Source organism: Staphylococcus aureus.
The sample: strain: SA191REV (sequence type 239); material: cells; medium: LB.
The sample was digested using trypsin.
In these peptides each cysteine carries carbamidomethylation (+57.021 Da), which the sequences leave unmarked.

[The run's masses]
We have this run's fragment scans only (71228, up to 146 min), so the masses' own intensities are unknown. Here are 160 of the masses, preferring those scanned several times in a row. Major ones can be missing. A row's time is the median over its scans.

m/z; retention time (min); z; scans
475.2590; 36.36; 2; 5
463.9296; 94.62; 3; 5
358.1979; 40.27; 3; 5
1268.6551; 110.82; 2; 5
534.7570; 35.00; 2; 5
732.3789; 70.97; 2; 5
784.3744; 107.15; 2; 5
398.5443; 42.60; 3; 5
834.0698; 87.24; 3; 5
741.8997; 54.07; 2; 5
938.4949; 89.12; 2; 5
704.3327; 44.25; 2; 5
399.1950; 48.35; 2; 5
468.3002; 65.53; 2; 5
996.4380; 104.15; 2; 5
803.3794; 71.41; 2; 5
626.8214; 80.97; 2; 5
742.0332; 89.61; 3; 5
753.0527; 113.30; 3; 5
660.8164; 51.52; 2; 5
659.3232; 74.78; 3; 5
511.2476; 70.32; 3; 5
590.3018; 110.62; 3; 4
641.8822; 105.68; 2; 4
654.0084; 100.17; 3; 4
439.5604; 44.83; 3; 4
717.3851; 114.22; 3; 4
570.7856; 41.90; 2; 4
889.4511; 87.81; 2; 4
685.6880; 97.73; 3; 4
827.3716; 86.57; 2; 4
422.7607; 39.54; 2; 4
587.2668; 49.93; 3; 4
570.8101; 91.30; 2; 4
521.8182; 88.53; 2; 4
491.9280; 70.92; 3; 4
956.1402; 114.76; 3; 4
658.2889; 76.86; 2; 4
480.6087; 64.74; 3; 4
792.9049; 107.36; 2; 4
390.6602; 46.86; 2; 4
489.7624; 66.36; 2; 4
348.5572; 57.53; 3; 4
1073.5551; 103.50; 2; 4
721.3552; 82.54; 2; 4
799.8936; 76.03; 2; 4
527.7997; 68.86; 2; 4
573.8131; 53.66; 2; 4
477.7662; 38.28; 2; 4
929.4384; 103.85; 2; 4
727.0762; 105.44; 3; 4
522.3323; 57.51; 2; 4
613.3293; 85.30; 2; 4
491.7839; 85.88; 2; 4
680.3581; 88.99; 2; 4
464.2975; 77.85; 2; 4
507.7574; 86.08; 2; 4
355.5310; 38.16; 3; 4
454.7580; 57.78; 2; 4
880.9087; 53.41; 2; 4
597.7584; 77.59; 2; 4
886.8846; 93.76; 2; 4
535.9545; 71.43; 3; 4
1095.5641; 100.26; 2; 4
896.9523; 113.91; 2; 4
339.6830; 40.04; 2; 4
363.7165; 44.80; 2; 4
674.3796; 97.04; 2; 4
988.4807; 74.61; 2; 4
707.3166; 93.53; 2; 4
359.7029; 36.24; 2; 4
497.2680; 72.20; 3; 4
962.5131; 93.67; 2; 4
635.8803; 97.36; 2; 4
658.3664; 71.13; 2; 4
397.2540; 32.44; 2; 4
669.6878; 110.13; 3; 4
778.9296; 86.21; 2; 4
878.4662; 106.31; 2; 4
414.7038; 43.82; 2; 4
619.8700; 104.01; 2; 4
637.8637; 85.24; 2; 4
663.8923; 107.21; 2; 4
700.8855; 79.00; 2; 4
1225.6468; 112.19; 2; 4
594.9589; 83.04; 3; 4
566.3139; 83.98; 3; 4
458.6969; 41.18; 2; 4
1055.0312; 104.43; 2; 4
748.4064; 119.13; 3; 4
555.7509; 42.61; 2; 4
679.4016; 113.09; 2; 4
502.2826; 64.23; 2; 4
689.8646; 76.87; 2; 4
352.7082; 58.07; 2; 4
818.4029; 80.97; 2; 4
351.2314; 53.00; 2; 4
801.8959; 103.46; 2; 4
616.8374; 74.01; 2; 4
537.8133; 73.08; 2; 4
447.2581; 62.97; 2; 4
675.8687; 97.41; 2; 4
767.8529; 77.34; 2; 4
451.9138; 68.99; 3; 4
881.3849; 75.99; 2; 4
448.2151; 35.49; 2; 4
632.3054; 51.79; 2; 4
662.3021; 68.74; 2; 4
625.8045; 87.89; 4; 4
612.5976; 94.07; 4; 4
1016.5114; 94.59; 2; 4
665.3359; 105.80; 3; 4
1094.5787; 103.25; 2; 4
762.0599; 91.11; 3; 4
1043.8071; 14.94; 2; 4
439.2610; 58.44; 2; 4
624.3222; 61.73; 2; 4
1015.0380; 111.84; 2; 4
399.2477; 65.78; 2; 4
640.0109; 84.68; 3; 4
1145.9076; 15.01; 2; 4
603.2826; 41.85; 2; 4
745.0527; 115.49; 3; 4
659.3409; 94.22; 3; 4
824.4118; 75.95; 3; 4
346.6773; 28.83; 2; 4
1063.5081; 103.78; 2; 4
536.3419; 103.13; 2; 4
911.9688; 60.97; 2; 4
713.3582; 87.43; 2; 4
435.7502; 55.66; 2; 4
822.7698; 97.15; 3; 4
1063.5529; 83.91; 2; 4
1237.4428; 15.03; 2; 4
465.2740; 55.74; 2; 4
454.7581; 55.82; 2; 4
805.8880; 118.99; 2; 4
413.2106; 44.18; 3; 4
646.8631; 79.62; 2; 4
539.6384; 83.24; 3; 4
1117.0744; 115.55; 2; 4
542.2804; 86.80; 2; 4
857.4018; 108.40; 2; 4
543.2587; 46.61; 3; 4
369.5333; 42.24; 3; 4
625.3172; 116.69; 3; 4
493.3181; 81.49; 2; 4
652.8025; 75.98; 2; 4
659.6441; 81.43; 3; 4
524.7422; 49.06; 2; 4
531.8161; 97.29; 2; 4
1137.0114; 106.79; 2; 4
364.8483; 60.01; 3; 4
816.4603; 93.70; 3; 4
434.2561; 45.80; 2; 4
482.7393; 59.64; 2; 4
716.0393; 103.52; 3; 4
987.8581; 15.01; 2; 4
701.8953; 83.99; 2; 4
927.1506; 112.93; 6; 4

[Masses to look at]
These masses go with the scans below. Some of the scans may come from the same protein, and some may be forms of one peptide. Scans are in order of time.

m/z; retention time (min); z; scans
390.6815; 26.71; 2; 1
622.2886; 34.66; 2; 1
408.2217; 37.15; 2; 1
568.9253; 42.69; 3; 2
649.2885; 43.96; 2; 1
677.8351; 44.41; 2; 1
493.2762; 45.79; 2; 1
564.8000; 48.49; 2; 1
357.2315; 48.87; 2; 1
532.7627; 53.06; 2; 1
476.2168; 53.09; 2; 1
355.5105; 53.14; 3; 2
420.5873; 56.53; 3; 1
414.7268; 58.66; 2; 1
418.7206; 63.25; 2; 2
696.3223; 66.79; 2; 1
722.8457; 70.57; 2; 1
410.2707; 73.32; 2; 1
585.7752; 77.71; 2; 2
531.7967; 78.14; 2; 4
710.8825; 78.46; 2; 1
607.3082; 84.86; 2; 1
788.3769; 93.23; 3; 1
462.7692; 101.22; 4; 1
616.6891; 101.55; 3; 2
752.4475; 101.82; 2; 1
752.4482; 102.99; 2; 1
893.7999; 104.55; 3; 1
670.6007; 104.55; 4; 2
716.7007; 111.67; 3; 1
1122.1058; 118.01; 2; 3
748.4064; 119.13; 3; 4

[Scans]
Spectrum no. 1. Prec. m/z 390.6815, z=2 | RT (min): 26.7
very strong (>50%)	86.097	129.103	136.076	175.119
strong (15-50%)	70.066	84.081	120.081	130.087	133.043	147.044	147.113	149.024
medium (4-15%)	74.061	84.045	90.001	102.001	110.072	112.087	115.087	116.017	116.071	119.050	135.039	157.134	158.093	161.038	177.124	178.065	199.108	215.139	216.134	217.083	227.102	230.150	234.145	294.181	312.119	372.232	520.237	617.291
Peaks accounted for:
147.113,y1
234.145,y2
129.103,y1-18
130.087,y1-17
216.134,y2-18
157.134,a2
84.081,immonium K-17
86.097,immonium L/I
133.043,immonium C(cam)
Top hit: LADCSSK
Assignment confidence: 90%
Protein: DNA gyrase subunit B (gyrB, P0A0K8)

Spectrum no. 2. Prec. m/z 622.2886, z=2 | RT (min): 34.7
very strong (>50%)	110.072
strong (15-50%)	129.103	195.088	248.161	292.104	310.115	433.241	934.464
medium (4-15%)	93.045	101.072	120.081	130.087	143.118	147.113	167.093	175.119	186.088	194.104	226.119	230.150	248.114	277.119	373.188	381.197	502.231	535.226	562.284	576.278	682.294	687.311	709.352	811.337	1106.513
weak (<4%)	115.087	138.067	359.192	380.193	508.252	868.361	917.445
Peaks accounted for:
147.113,y1
248.161,y2
433.241,y4
562.284,y5
709.352,y6
934.464,y8
1106.513,y10
195.088,b2
310.115,b3
535.226,b5
682.294,b6
811.337,b7
868.361,b8
129.103,y1-18
130.087,y1-17
230.150,y2-18
359.192,y3-17
917.445,y8-17
292.104,b3-18
167.093,a2
186.088,GQ internal
226.119,PQ internal
277.119,FE internal
373.188,PQF internal
502.231,PQFE internal
687.311,PQFEGQ internal
101.072,immonium Q
110.072,immonium H
120.081,immonium F
Top hit: HGDPQFEGQTK
Assignment confidence: 99%
Protein: DNA gyrase subunit B (gyrB, P0A0K8)

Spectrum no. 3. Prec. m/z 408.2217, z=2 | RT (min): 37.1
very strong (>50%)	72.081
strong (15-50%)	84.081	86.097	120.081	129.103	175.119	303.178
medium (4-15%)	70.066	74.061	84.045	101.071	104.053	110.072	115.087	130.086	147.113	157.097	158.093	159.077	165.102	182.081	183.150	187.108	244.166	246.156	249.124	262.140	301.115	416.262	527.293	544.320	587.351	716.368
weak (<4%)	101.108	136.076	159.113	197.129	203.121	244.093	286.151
Peaks accounted for:
175.119,y1
246.156,y2
303.178,y3
416.262,y4
544.320,y5
716.368,y7
157.097,b2
158.093,y1-17
286.151,y3-17
527.293,y5-17
129.103,a2
244.093,DQ internal
301.115,GDQ internal
72.081,immonium V
84.045,immonium Q-17
86.097,immonium L/I
101.071,immonium Q
Top hit: VGDQLGAR
Assignment confidence: 99%
Protein: Uncharacterized N-acetyltransferase SAV1176 (SAV1176, Q931T2) (or a close relative)

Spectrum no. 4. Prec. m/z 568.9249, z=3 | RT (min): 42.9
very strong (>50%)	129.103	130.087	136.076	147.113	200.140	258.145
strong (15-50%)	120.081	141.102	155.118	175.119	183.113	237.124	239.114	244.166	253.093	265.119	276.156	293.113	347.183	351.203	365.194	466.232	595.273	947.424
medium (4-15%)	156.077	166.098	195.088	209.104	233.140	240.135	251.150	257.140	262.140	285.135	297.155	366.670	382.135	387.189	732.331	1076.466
Peaks accounted for:
147.113,y1
351.203,y3
595.273,y5
732.331,y6
366.670,y6^2
947.424,y9
1076.466,y10
365.194,b3
129.103,y1-18
130.087,y1-17
347.183,b3-18
200.140,a2
237.124,TY-28 internal
239.114,HT internal
251.150,IH internal
265.119,TY internal
293.113,YE internal
382.135,HED internal
120.081,immonium F
136.076,immonium Y
Top hit: NIHTYEGGTHEDGFK
Assignment confidence: 99%
Protein: DNA gyrase subunit B (gyrB, P0A0K8)

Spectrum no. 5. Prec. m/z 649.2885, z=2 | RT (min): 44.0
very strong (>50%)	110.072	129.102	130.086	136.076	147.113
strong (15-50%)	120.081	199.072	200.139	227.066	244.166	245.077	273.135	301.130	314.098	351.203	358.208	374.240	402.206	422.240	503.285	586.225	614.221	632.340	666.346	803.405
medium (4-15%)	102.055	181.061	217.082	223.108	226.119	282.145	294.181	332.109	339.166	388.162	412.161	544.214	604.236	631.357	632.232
Peaks accounted for:
147.113,y1
374.240,y4
503.285,y5
666.346,y6
803.405,y7
402.206,y7^2
245.077,b2
332.109,b3
632.232,b5
129.102,y1-18
130.086,y1-17
227.066,b2-18
314.098,b3-18
614.221,b5-18
102.055,a1
217.082,a2
604.236,a5
273.135,YH-28 internal
301.130,YH internal
388.162,SYH internal
110.072,immonium H
136.076,immonium Y
Top hit: EDSYHYEGGIK
Assignment confidence: 99%
Protein: DNA gyrase subunit B (gyrB, P0A0K8)

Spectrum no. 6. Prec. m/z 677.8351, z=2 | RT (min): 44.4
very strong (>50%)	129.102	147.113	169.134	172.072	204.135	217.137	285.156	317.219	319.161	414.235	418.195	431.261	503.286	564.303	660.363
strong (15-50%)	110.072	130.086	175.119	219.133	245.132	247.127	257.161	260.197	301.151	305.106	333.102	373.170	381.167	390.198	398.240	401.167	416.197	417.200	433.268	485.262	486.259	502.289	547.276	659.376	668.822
Peaks accounted for:
175.119,y1
668.822,p-17^2
Top hit: RPGMYIGSTSER selected as M+1
Assignment confidence: 55%
Other possibilities: FERFDVNKDGK (10%)
Protein: DNA gyrase subunit B (gyrB, P0A0K8), if the peptide is right

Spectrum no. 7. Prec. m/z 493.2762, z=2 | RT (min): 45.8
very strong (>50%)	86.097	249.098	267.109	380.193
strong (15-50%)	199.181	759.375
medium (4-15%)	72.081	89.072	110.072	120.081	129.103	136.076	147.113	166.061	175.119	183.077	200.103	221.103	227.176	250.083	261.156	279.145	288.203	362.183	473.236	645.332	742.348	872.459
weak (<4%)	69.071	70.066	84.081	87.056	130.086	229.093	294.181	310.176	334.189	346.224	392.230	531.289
Peaks accounted for:
175.119,y1
288.203,y2
531.289,y4
645.332,y5
759.375,y6
380.193,y6^2
872.459,y7
227.176,b2
742.348,y6-17
199.181,a2
229.093,NN internal
86.097,immonium L/I
87.056,immonium N
Top hit: ILNNNEIR
Assignment confidence: 99%
Protein: DNA gyrase subunit B (gyrB, P0A0K8)

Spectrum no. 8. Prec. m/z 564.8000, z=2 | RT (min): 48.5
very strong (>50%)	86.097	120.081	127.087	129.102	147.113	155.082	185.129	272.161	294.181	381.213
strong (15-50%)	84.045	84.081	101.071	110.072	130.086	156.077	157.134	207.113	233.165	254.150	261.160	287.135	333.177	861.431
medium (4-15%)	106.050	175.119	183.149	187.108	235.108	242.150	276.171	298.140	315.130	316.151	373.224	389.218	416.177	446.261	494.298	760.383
Peaks accounted for:
147.113,y1
333.177,y3
446.261,y4
760.383,y7
861.431,y8
155.082,b2
129.102,y1-18
130.086,y1-17
316.151,y3-17
127.087,a2
254.150,ITG-18 internal
272.161,ITG internal
315.130,GEQ internal
416.177,TGEQ internal
84.045,immonium E-18
84.081,immonium K-17
86.097,immonium L/I
101.071,immonium Q
Top hit: GPITGEQIADK
Assignment confidence: 99%
Protein: Transcriptional regulator (EIG94_07310, A0AB74E781)

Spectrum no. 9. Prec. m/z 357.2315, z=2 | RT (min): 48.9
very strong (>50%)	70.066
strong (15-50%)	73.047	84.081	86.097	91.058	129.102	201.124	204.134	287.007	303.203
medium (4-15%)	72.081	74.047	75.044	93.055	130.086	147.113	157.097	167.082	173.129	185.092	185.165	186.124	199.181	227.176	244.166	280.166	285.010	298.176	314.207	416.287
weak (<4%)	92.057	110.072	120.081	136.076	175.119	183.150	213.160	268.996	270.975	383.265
Peaks accounted for:
147.113,y1
204.134,y2
303.203,y3
416.287,y4
185.092,b2
298.176,b3
129.102,y1-18
130.086,y1-17
186.124,y2-18
167.082,b2-18
280.166,b3-18
157.097,a2
173.129,SI-28 internal
185.165,IV-28 internal
199.181,II-28 internal
201.124,SI internal
213.160,IV internal
227.176,II internal
314.207,SII internal
383.265,IIVG internal
70.066,immonium P
72.081,immonium V
84.081,immonium K-17
86.097,immonium L/I
Top hit: PSIIVGK
Assignment confidence: 98%
Protein: Lipoate--protein ligase 1 (SAV1028, A0A0H3JR16)

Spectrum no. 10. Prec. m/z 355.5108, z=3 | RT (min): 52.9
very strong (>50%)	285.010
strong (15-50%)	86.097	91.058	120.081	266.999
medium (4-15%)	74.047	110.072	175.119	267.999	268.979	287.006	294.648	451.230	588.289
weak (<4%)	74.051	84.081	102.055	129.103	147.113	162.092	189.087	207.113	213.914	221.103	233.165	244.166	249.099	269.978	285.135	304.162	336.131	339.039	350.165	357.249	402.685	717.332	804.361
Peaks accounted for:
175.119,y1
304.162,y2
451.230,y3
588.289,y4
294.648,y4^2
717.332,y5
804.361,y6
402.685,y6^2
350.165,y5-18^2
233.165,a2
86.097,immonium L/I
102.055,immonium E
110.072,immonium H
120.081,immonium F
Top hit: LFSEHFER
Assignment confidence: 99%
Protein: DNA gyrase subunit B (gyrB, P0A0K8)

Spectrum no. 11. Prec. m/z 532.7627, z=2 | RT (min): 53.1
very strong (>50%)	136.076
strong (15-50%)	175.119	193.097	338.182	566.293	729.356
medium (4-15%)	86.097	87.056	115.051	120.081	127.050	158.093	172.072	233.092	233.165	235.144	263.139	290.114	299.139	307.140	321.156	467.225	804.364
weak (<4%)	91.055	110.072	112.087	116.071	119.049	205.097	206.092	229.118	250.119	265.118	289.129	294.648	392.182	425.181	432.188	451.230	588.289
Same neutral mass as scan 10, at another charge and at about the same time. The peaks in common include scan 10's y1, y3, y4, y4^2 and y6.
Peaks accounted for:
175.119,y1
451.230,y3
588.289,y4
294.648,y4^2
804.364,y6
158.093,y1-17
233.165,a2
86.097,immonium L/I
110.072,immonium H
112.087,immonium R-17
120.081,immonium F
Top hit: LFSEHFER
Assignment confidence: 99%
Protein: DNA gyrase subunit B (gyrB, P0A0K8)
Probably mixed in: GGGYYVEYR, charge 2, m/z 532.25; its peaks: b2 115.051, b3 172.072, y2 338.182, y3 467.225, y4 566.293, y5 729.356

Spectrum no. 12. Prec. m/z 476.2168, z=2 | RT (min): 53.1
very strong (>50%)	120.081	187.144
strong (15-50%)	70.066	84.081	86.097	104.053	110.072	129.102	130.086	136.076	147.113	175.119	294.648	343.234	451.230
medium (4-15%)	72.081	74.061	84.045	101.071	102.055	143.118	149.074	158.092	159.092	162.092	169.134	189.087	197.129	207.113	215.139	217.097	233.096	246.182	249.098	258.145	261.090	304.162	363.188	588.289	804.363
Relative to scan 10, the neutral mass is about 113.09 Da lighter. Shared peaks include that scan's y1, y2, y3, y4, y4^2 and y6.
Peaks accounted for:
175.119,y1
304.162,y2
451.230,y3
588.289,y4
294.648,y4^2
804.363,y6
158.092,y1-17
217.097,b2-18
207.113,a2
84.045,immonium E-18
102.055,immonium E
110.072,immonium H
120.081,immonium F
Top hit: FSEHFER
Assignment confidence: 90%
Protein: DNA gyrase subunit B (gyrB, P0A0K8)

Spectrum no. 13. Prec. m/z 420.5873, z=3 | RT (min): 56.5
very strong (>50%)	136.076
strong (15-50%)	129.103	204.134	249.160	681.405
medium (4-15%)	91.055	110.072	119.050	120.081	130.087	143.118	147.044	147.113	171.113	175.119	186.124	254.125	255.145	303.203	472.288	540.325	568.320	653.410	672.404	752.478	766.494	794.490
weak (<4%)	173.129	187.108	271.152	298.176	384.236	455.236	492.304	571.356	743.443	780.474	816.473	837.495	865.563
Compared with scan 9, this peptide measures about 546.29 Da heavier. Shared peaks include that scan's y1, y2 and y3.
Peaks accounted for:
147.113,y1
204.134,y2
303.203,y3
492.304,y9^2
129.103,y1-18
130.087,y1-17
186.124,y2-18
187.108,y2-17
540.325,y10-17^2
249.160,a2
271.152,NR internal
298.176,PSI internal
384.236,INR internal
455.236,NRPS internal
136.076,immonium Y
Top hit: YINRPSIIVGK
Assignment confidence: 90%
Protein: Lipoate--protein ligase 1 (SAV1028, A0A0H3JR16)

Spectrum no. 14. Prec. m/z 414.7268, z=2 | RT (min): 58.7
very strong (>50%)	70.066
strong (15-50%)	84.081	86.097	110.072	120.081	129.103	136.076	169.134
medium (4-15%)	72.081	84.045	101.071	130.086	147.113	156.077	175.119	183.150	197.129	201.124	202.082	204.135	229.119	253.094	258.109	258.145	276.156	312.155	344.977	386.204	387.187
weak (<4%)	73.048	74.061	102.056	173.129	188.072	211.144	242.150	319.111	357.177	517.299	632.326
Peaks accounted for:
147.113,y1
276.156,y2
517.299,y4
632.326,y5
197.129,b2
312.155,b3
129.103,y1-18
130.086,y1-17
258.145,y2-18
386.204,y3-18
387.187,y3-17
169.134,a2
201.124,DI-28 internal
229.119,DI internal
242.150,IQ internal
258.109,QE internal
357.177,DIQ internal
70.066,immonium P
72.081,immonium V
84.045,immonium E-18
84.081,immonium K-17
86.097,immonium L/I
101.071,immonium Q
102.056,immonium E
Top hit: PVDIQEK
Assignment confidence: 90%
Protein: DNA gyrase subunit B (gyrB, P0A0K8)

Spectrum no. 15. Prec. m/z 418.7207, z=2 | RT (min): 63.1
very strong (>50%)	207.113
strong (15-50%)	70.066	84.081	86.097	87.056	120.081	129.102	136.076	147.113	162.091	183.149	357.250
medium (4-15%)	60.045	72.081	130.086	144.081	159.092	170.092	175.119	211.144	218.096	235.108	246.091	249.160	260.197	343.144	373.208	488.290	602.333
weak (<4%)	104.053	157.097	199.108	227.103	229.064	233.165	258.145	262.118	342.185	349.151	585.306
Peaks accounted for:
147.113,y1
260.197,y2
357.250,y3
488.290,y4
602.333,y5
235.108,b2
349.151,b3
129.102,y1-18
130.086,y1-17
585.306,y5-17
60.045,a1
207.113,a2
183.149,PI-28 internal
211.144,PI internal
218.096,NM-28 internal
246.091,NM internal
262.118,FN internal
342.185,MPI internal
343.144,NMP internal
70.066,immonium P
84.081,immonium K-17
86.097,immonium L/I
87.056,immonium N
104.053,immonium M
120.081,immonium F
Top hit: SFNMPIK
Assignment confidence: 99%
Protein: Uncharacterized N-acetyltransferase SAV1176 (SAV1176, Q931T2) (or a close relative)

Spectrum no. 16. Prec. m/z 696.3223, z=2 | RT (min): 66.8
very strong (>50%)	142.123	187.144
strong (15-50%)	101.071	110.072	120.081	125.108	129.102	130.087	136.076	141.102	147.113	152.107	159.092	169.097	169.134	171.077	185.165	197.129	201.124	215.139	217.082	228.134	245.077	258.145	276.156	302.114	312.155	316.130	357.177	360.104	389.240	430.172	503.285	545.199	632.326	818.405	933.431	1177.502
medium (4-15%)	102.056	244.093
Peaks accounted for:
147.113,y1
276.156,y2
389.240,y3
503.285,y4
632.326,y5
818.405,y6
933.431,y7
1177.502,y9
215.139,b2
129.102,y1-18
130.087,y1-17
258.145,y2-18
197.129,b2-18
312.155,b3-18
187.144,a2
217.082,TD internal
228.134,NI internal
244.093,EN internal
245.077,DE internal
302.114,DW internal
316.130,WE internal
357.177,ENI internal
360.104,DED internal
430.172,WEN internal
545.199,DWEN internal
102.056,immonium E
159.092,immonium W
Top hit: LTDEDWENIEK
Assignment confidence: 99%
Protein: Lipoate--protein ligase 1 (SAV1028, A0A0H3JR16)

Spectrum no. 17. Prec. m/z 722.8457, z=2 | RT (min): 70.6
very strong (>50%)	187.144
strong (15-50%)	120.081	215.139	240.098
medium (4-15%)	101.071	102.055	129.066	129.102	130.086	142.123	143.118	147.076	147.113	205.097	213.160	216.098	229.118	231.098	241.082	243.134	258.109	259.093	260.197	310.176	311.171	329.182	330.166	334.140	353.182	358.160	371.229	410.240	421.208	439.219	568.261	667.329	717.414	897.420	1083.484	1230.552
Peaks accounted for:
147.113,y1
310.176,y2
439.219,y3
568.261,y4
667.329,y5
897.420,y7
1083.484,y9
1230.552,y10
215.139,b2
129.102,y1-18
130.086,y1-17
421.208,y3-18
187.144,a2
205.097,FG internal
229.118,EV internal
231.098,ET internal
241.082,EE-18 internal
259.093,EE internal
330.166,TEV internal
334.140,FGE internal
358.160,EVE internal
102.055,immonium E
120.081,immonium F
Top hit: TIFGETEVEEYK
Assignment confidence: 99%
Protein: Lipoate--protein ligase 1 (SAV1028, A0A0H3JR16)

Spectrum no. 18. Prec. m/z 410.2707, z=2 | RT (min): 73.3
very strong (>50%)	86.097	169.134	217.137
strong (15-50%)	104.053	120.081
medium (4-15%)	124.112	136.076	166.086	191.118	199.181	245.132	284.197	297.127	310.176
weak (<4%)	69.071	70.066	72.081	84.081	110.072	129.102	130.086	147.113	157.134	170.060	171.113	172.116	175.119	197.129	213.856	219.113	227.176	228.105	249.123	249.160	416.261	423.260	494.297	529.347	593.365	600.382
Peaks accounted for:
147.113,y1
310.176,y2
423.260,y3
494.297,y4
593.365,y5
227.176,b2
129.102,y1-18
130.086,y1-17
199.181,a2
284.197,LVA internal
72.081,immonium V
84.081,immonium K-17
86.097,immonium L/I
136.076,immonium Y
Top hit: LLVALYK
Assignment confidence: 80%
Protein: Transcriptional regulator (EIG94_07310, A0AB74E781), if the peptide is right

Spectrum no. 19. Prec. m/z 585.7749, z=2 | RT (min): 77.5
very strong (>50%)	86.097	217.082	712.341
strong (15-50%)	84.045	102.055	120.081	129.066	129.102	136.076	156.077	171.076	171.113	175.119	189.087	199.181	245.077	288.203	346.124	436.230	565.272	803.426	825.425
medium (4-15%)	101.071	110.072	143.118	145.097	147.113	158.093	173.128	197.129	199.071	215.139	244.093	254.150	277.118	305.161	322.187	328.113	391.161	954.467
Peaks accounted for:
175.119,y1
322.187,y2
436.230,y3
565.272,y4
712.341,y5
825.425,y6
954.467,y7
217.082,b2
346.124,b3
158.093,y1-17
305.161,y2-17
199.071,b2-18
328.113,b3-18
189.087,a2
244.093,EN internal
245.077,DE internal
277.118,FE internal
391.161,FEN internal
84.045,immonium E-18
86.097,immonium L/I
102.055,immonium E
120.081,immonium F
Top hit: TDELFENFR
Assignment confidence: 99%
Protein: Uncharacterized N-acetyltransferase SAV1176 (SAV1176, Q931T2) (or a close relative)

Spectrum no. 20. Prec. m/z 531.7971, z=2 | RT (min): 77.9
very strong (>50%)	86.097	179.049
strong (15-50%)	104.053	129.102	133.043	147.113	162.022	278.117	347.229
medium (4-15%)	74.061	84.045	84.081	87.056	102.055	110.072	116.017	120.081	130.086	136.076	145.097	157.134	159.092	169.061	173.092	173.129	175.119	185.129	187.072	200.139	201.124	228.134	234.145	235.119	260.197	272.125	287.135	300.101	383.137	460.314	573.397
Peaks accounted for:
147.113,y1
260.197,y2
347.229,y3
460.314,y4
573.397,y5
187.072,b2
129.102,y1-18
130.086,y1-17
169.061,b2-18
300.101,b3-18
102.055,a1
74.061,immonium T
84.045,immonium E-18
84.081,immonium K-17
86.097,immonium L/I
104.053,immonium M
Top hit: EGMTAIISIK
Assignment confidence: 35%
Other possibilities: EGMTAILSIK (30%); EGMTAIISLK (30%)
Protein: DNA gyrase subunit B (gyrB, P0A0K8)

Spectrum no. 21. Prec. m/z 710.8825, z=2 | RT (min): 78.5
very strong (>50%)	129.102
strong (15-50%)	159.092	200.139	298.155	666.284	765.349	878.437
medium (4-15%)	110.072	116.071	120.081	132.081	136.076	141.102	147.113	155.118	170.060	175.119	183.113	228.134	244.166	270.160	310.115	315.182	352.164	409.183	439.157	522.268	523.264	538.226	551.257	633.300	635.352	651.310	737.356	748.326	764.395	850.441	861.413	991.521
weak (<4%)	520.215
Peaks accounted for:
116.071,y1
244.166,y2
228.134,b2
551.257,b5
666.284,b6
765.349,b7
878.437,b8
991.521,b9
748.326,b7-17
861.413,b8-17
200.139,a2
523.264,a5
737.356,a7
850.441,a8
310.115,GHD internal
315.182,WK internal
352.164,HDV internal
409.183,GHDV internal
439.157,EGHD internal
110.072,immonium H
159.092,immonium W
Top hit: NIEGHDVLLWKP
Assignment confidence: 99%
Protein: Uncharacterized N-acetyltransferase SAV1176 (SAV1176, Q931T2) (or a close relative)

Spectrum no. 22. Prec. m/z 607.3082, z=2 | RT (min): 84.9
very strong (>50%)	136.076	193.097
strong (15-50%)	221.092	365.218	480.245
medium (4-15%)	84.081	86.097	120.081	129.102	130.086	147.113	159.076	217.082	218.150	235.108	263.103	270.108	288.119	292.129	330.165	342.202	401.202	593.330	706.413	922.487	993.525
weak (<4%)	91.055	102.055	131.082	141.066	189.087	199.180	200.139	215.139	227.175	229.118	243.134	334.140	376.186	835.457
Peaks accounted for:
147.113,y1
218.150,y2
365.218,y3
480.245,y4
593.330,y5
706.413,y6
835.457,y7
922.487,y8
993.525,y9
221.092,b2
292.129,b3
129.102,y1-18
130.086,y1-17
200.139,y2-18
193.097,a2
131.082,AS-28 internal
141.066,AS-18 internal
159.076,AS internal
189.087,SE-28 internal
199.180,LI-28 internal
215.139,EL-28 internal
217.082,SE internal
227.175,LI internal
229.118,ID internal
235.108,YA internal
243.134,EL internal
263.103,DF internal
270.108,ASE-18 internal
288.119,ASE internal
330.165,SEL internal
334.140,DFA internal
342.202,LID internal
376.186,IDF internal
401.202,ASEL internal
84.081,immonium K-17
86.097,immonium L/I
102.055,immonium E
120.081,immonium F
136.076,immonium Y
Top hit: GYASELIDFAK
Assignment confidence: 99%
Protein: Uncharacterized N-acetyltransferase SAV1176 (SAV1176, Q931T2) (or a close relative)

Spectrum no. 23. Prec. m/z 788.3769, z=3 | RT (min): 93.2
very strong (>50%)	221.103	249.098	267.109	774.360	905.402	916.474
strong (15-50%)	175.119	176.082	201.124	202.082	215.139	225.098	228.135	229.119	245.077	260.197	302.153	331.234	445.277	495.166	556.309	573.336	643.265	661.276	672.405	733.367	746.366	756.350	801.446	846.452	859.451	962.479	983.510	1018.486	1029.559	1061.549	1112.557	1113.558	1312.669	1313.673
Peaks accounted for:
260.197,y2
331.234,y3
445.277,y4
573.336,y5
672.405,y6
801.446,y7
916.474,y8
1029.559,y9
661.276,b6
774.360,b7
905.402,b8
1018.486,b9
556.309,y5-17
643.265,b6-18
756.350,b7-18
746.366,a7
201.124,DL-28 internal
202.082,NS internal
215.139,TL internal
225.098,SH internal
228.135,LN internal
229.119,DL internal
245.077,DE internal
Top hit: MFSHGTLMLNSDLDEVQNALK
Assignment confidence: 90%
Protein: Lipoate--protein ligase 1 (SAV1028, A0A0H3JR16)

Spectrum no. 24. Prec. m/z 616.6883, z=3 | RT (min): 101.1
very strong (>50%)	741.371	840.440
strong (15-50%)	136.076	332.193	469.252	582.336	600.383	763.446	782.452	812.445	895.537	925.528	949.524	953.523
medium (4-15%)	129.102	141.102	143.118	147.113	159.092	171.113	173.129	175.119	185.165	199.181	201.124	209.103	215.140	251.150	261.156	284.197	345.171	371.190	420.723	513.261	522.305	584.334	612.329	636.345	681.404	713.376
Peaks accounted for:
147.113,y1
261.156,y3
332.193,y4
469.252,y5
582.336,y6
681.404,y7
782.452,y8
895.537,y9
345.171,b3
513.261,b5
612.329,b6
741.371,b7
371.190,b7^2
840.440,b8
420.723,b8^2
953.523,b9
584.334,b11^2
129.102,y1-18
713.376,a7
812.445,a8
925.528,a9
143.118,AV-28 internal
171.113,AV internal
173.129,TV-28 internal
201.124,TV internal
209.103,HA internal
215.140,LT internal
251.150,LH internal
Top hit: MGRPAVEVILTVLHAGGK
Assignment confidence: 99%
Protein: DNA gyrase subunit B (gyrB, P0A0K8)

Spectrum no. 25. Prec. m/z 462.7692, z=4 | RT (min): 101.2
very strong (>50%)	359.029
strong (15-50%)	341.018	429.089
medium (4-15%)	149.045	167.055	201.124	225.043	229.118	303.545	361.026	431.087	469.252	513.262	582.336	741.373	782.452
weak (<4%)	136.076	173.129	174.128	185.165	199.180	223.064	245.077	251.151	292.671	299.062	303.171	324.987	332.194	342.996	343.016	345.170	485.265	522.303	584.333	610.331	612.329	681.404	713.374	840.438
Same neutral mass as scan 24, at another charge and at about the same time. Recurring here: scan 24's b7, b8, b11^2, y4, y5, y6, y7 and y8.
Peaks accounted for:
332.194,y4
469.252,y5
582.336,y6
681.404,y7
782.452,y8
345.170,b3
513.262,b5
612.329,b6
741.373,b7
840.438,b8
584.333,b11^2
485.265,a5
713.374,a7
Top hit: MGRPAVEVILTVLHAGGK
Assignment confidence: 99%
Protein: DNA gyrase subunit B (gyrB, P0A0K8)

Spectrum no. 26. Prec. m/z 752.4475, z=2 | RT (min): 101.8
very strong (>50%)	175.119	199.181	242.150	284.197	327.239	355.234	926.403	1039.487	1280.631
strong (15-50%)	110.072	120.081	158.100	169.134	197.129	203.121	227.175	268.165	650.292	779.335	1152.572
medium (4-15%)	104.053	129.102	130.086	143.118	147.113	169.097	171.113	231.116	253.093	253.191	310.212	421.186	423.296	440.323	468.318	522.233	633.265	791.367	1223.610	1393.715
Peaks accounted for: -
Top hit: no peptide assigned

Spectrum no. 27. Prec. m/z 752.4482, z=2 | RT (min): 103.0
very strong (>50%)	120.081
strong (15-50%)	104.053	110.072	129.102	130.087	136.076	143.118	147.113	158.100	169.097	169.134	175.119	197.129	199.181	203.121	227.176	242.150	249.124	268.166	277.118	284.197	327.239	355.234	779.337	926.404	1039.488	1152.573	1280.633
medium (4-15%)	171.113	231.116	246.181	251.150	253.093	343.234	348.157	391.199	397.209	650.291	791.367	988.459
Peaks accounted for:
147.113,y1
169.097,b2
268.166,b3
397.209,b4
129.102,y1-18
130.087,y1-17
110.072,immonium H
Top hit: PAVEVILTVLHAGGK
Assignment confidence: 30%
Protein: DNA gyrase subunit B (gyrB, P0A0K8), if the peptide is right

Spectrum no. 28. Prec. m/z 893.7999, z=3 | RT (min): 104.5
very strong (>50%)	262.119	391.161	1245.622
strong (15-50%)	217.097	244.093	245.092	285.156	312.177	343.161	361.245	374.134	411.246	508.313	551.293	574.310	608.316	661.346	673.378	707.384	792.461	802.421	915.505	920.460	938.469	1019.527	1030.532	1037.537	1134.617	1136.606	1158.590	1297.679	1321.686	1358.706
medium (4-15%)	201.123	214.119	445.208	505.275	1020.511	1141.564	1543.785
Peaks accounted for:
312.177,y2
411.246,y3
574.310,y4
673.378,y5
802.421,y6
915.505,y7
1030.532,y8
1158.590,y9
1245.622,y10
1358.706,y11
1543.785,y13
551.293,b6
608.316,b7
707.384,b8
938.469,b11
1037.537,b12
1136.606,b13
1321.686,b15
661.346,b15^2
1141.564,y9-17
920.460,b11-18
1019.527,b12-18
201.123,LS internal
214.119,VN internal
244.093,QD internal
285.156,VNA internal
Top hit: VSGGLHGVGSSVVNALSQDLEVYVHR
Assignment confidence: 99%
Protein: DNA gyrase subunit B (gyrB, P0A0K8)

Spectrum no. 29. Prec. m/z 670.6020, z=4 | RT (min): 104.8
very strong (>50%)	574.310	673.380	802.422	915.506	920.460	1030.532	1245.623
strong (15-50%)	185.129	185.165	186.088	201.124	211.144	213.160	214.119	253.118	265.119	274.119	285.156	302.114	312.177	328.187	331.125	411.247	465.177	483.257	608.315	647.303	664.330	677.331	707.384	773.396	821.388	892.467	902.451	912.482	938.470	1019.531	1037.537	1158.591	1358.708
The same neutral mass as scan 28, in a different charge state and at about the same time. Shared peaks include scan 28's y4, y5, y6, y7, y8, y9, y10 and y11.
Peaks accounted for:
312.177,y2
411.247,y3
574.310,y4
673.380,y5
802.422,y6
915.506,y7
1030.532,y8
1158.591,y9
1245.623,y10
1358.708,y11
608.315,b7
707.384,b8
938.470,b11
1037.537,b12
920.460,b11-18
1019.531,b12-18
185.129,AL internal
186.088,NA internal
201.124,LS internal
214.119,VN internal
285.156,VNA internal
331.125,SQD internal
Top hit: VSGGLHGVGSSVVNALSQDLEVYVHR
Assignment confidence: 99%
Protein: DNA gyrase subunit B (gyrB, P0A0K8)

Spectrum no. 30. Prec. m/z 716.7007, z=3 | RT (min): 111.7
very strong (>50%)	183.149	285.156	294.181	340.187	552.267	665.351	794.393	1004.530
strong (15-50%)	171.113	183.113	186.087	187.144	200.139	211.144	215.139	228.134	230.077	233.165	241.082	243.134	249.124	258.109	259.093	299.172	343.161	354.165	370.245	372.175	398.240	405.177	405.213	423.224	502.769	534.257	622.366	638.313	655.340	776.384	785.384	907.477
Peaks accounted for:
294.181,y2
423.224,y3
552.267,y4
665.351,y5
794.393,y6
907.477,y7
1004.530,y8
502.769,y8^2
171.113,b2
285.156,b3
398.240,b4
655.340,b6
405.213,y3-18
534.257,y4-18
776.384,y6-18
638.313,b6-17
785.384,b7-17
370.245,a4
183.149,PL-28 internal
186.087,AN internal
200.139,NI-28 internal
211.144,PL internal
215.139,LE-28 internal
228.134,NI internal
230.077,ND internal
241.082,EE-18 internal
243.134,LE internal
258.109,QE internal
259.093,EE internal
299.172,ANI internal
340.187,PLE internal
343.161,LND internal
354.165,EIE-18 internal
372.175,EIE internal
405.177,QEF internal
Top hit: VANIQEFLNDPLEIEEFK
Assignment confidence: 99%
Protein: Lipoate--protein ligase 1 (SAV1028, A0A0H3JR16)

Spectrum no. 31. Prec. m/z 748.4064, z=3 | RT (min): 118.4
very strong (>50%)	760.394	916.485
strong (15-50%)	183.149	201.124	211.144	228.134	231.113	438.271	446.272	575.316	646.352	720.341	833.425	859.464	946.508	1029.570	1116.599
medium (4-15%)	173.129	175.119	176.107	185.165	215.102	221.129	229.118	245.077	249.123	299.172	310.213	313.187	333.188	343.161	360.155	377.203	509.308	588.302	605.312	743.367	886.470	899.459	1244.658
Peaks accounted for:
175.119,y1
333.188,y3
446.272,y4
575.316,y5
646.352,y6
760.394,y7
859.464,y8
916.485,y9
1029.570,y10
1116.599,y11
1244.658,y12
249.123,b2
588.302,b5
886.470,b8
743.367,y7-17
899.459,y9-17
231.113,b2-18
360.155,b3-18
221.129,a2
173.129,SL-28 internal
183.149,PI-28 internal
201.124,SL internal
211.144,PI internal
228.134,VQ internal
299.172,VQA internal
310.213,PIV internal
313.187,QAL internal
438.271,PIVQ internal
509.308,PIVQA internal
Top hit: FTEPIVQALQSLGVNAELTGR
Assignment confidence: 99%
Protein: Lipoate--protein ligase 1 (SAV1028, A0A0H3JR16)

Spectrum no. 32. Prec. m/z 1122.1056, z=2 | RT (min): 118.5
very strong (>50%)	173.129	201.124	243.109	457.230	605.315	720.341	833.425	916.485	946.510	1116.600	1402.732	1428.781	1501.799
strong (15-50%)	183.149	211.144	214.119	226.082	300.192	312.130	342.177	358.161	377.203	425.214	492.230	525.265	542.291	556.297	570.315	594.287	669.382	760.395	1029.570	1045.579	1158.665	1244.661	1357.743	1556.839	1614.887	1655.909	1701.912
The same neutral mass as scan 31, in a different charge state and at about the same time. Shared peaks include scan 31's y7, y9, y10, y11 and y12.
Peaks accounted for:
760.395,y7
916.485,y9
1029.570,y10
1116.600,y11
1244.661,y12
1357.743,y13
1428.781,y14
1556.839,y15
1655.909,y16
342.177,GVNA internal
Top hit: FTEPIVQALQSLGVNAELTGR
Assignment confidence: 90%
Protein: Lipoate--protein ligase 1 (SAV1028, A0A0H3JR16)

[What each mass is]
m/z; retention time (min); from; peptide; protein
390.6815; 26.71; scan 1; LADCSSK; gyrB
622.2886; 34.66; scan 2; HGDPQFEGQTK; gyrB
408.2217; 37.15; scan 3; VGDQLGAR; SAV1176 (or a close relative)
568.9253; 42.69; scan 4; NIHTYEGGTHEDGFK; gyrB
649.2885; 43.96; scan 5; EDSYHYEGGIK; gyrB
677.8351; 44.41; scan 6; RPGMYIGSTSER selected as M+1 (uncertain); gyrB, if the peptide is right
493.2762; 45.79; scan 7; ILNNNEIR; gyrB
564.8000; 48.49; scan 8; GPITGEQIADK; Transcriptional regulator (A0AB74E781)
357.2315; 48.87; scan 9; PSIIVGK; SAV1028
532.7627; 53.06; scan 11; LFSEHFER; gyrB
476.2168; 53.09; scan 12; FSEHFER; gyrB
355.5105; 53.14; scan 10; LFSEHFER; gyrB
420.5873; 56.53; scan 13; YINRPSIIVGK; SAV1028
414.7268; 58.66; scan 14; PVDIQEK; gyrB
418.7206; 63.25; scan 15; SFNMPIK; SAV1176 (or a close relative)
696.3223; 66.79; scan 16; LTDEDWENIEK; SAV1028
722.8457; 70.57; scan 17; TIFGETEVEEYK; SAV1028
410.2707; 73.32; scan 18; LLVALYK (uncertain); Transcriptional regulator (A0AB74E781), if the peptide is right
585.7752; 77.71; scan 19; TDELFENFR; SAV1176 (or a close relative)
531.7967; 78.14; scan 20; EGMTAIISIK (I or L uncertain); gyrB
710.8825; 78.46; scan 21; NIEGHDVLLWKP; SAV1176 (or a close relative)
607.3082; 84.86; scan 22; GYASELIDFAK; SAV1176 (or a close relative)
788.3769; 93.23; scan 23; MFSHGTLMLNSDLDEVQNALK; SAV1028
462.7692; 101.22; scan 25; MGRPAVEVILTVLHAGGK; gyrB
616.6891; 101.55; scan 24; MGRPAVEVILTVLHAGGK; gyrB
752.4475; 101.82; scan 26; no label; -
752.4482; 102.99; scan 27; PAVEVILTVLHAGGK (only a guess); gyrB, if the peptide is right
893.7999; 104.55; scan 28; VSGGLHGVGSSVVNALSQDLEVYVHR; gyrB
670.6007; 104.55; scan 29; VSGGLHGVGSSVVNALSQDLEVYVHR; gyrB
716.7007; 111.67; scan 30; VANIQEFLNDPLEIEEFK; SAV1028
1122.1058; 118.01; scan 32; FTEPIVQALQSLGVNAELTGR; SAV1028
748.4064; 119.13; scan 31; FTEPIVQALQSLGVNAELTGR; SAV1028

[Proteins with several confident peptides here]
- Scans 1, 2, 4, 5, 7, 10, 11, 12, 14, 20, 24, 25, 28 and 29: 11 peptides of DNA gyrase subunit B (gyrB, P0A0K8). These scans cover residues 87-111, 119-144, 224-234, 283-297, 328-348, 363-370, 418-424 and 472-479 of its 644 residues. Scans 6 and 27 may belong here too.
- Scans 3, 15, 19, 21 and 22: 5 peptides of Uncharacterized N-acetyltransferase SAV1176 (SAV1176, Q931T2). These scans cover residues 13-21, 52-59, 95-112 and 135-146 of its 148 residues. Each could also come from a close relative.
- Scans 9, 13, 16, 17, 23, 30, 31 and 32: 7 peptides of Lipoate--protein ligase 1 (SAV1028, A0A0H3JR16). These scans cover residues 36-46, 102-122, 144-164, 182-199 and 205-227 of its 328 residues.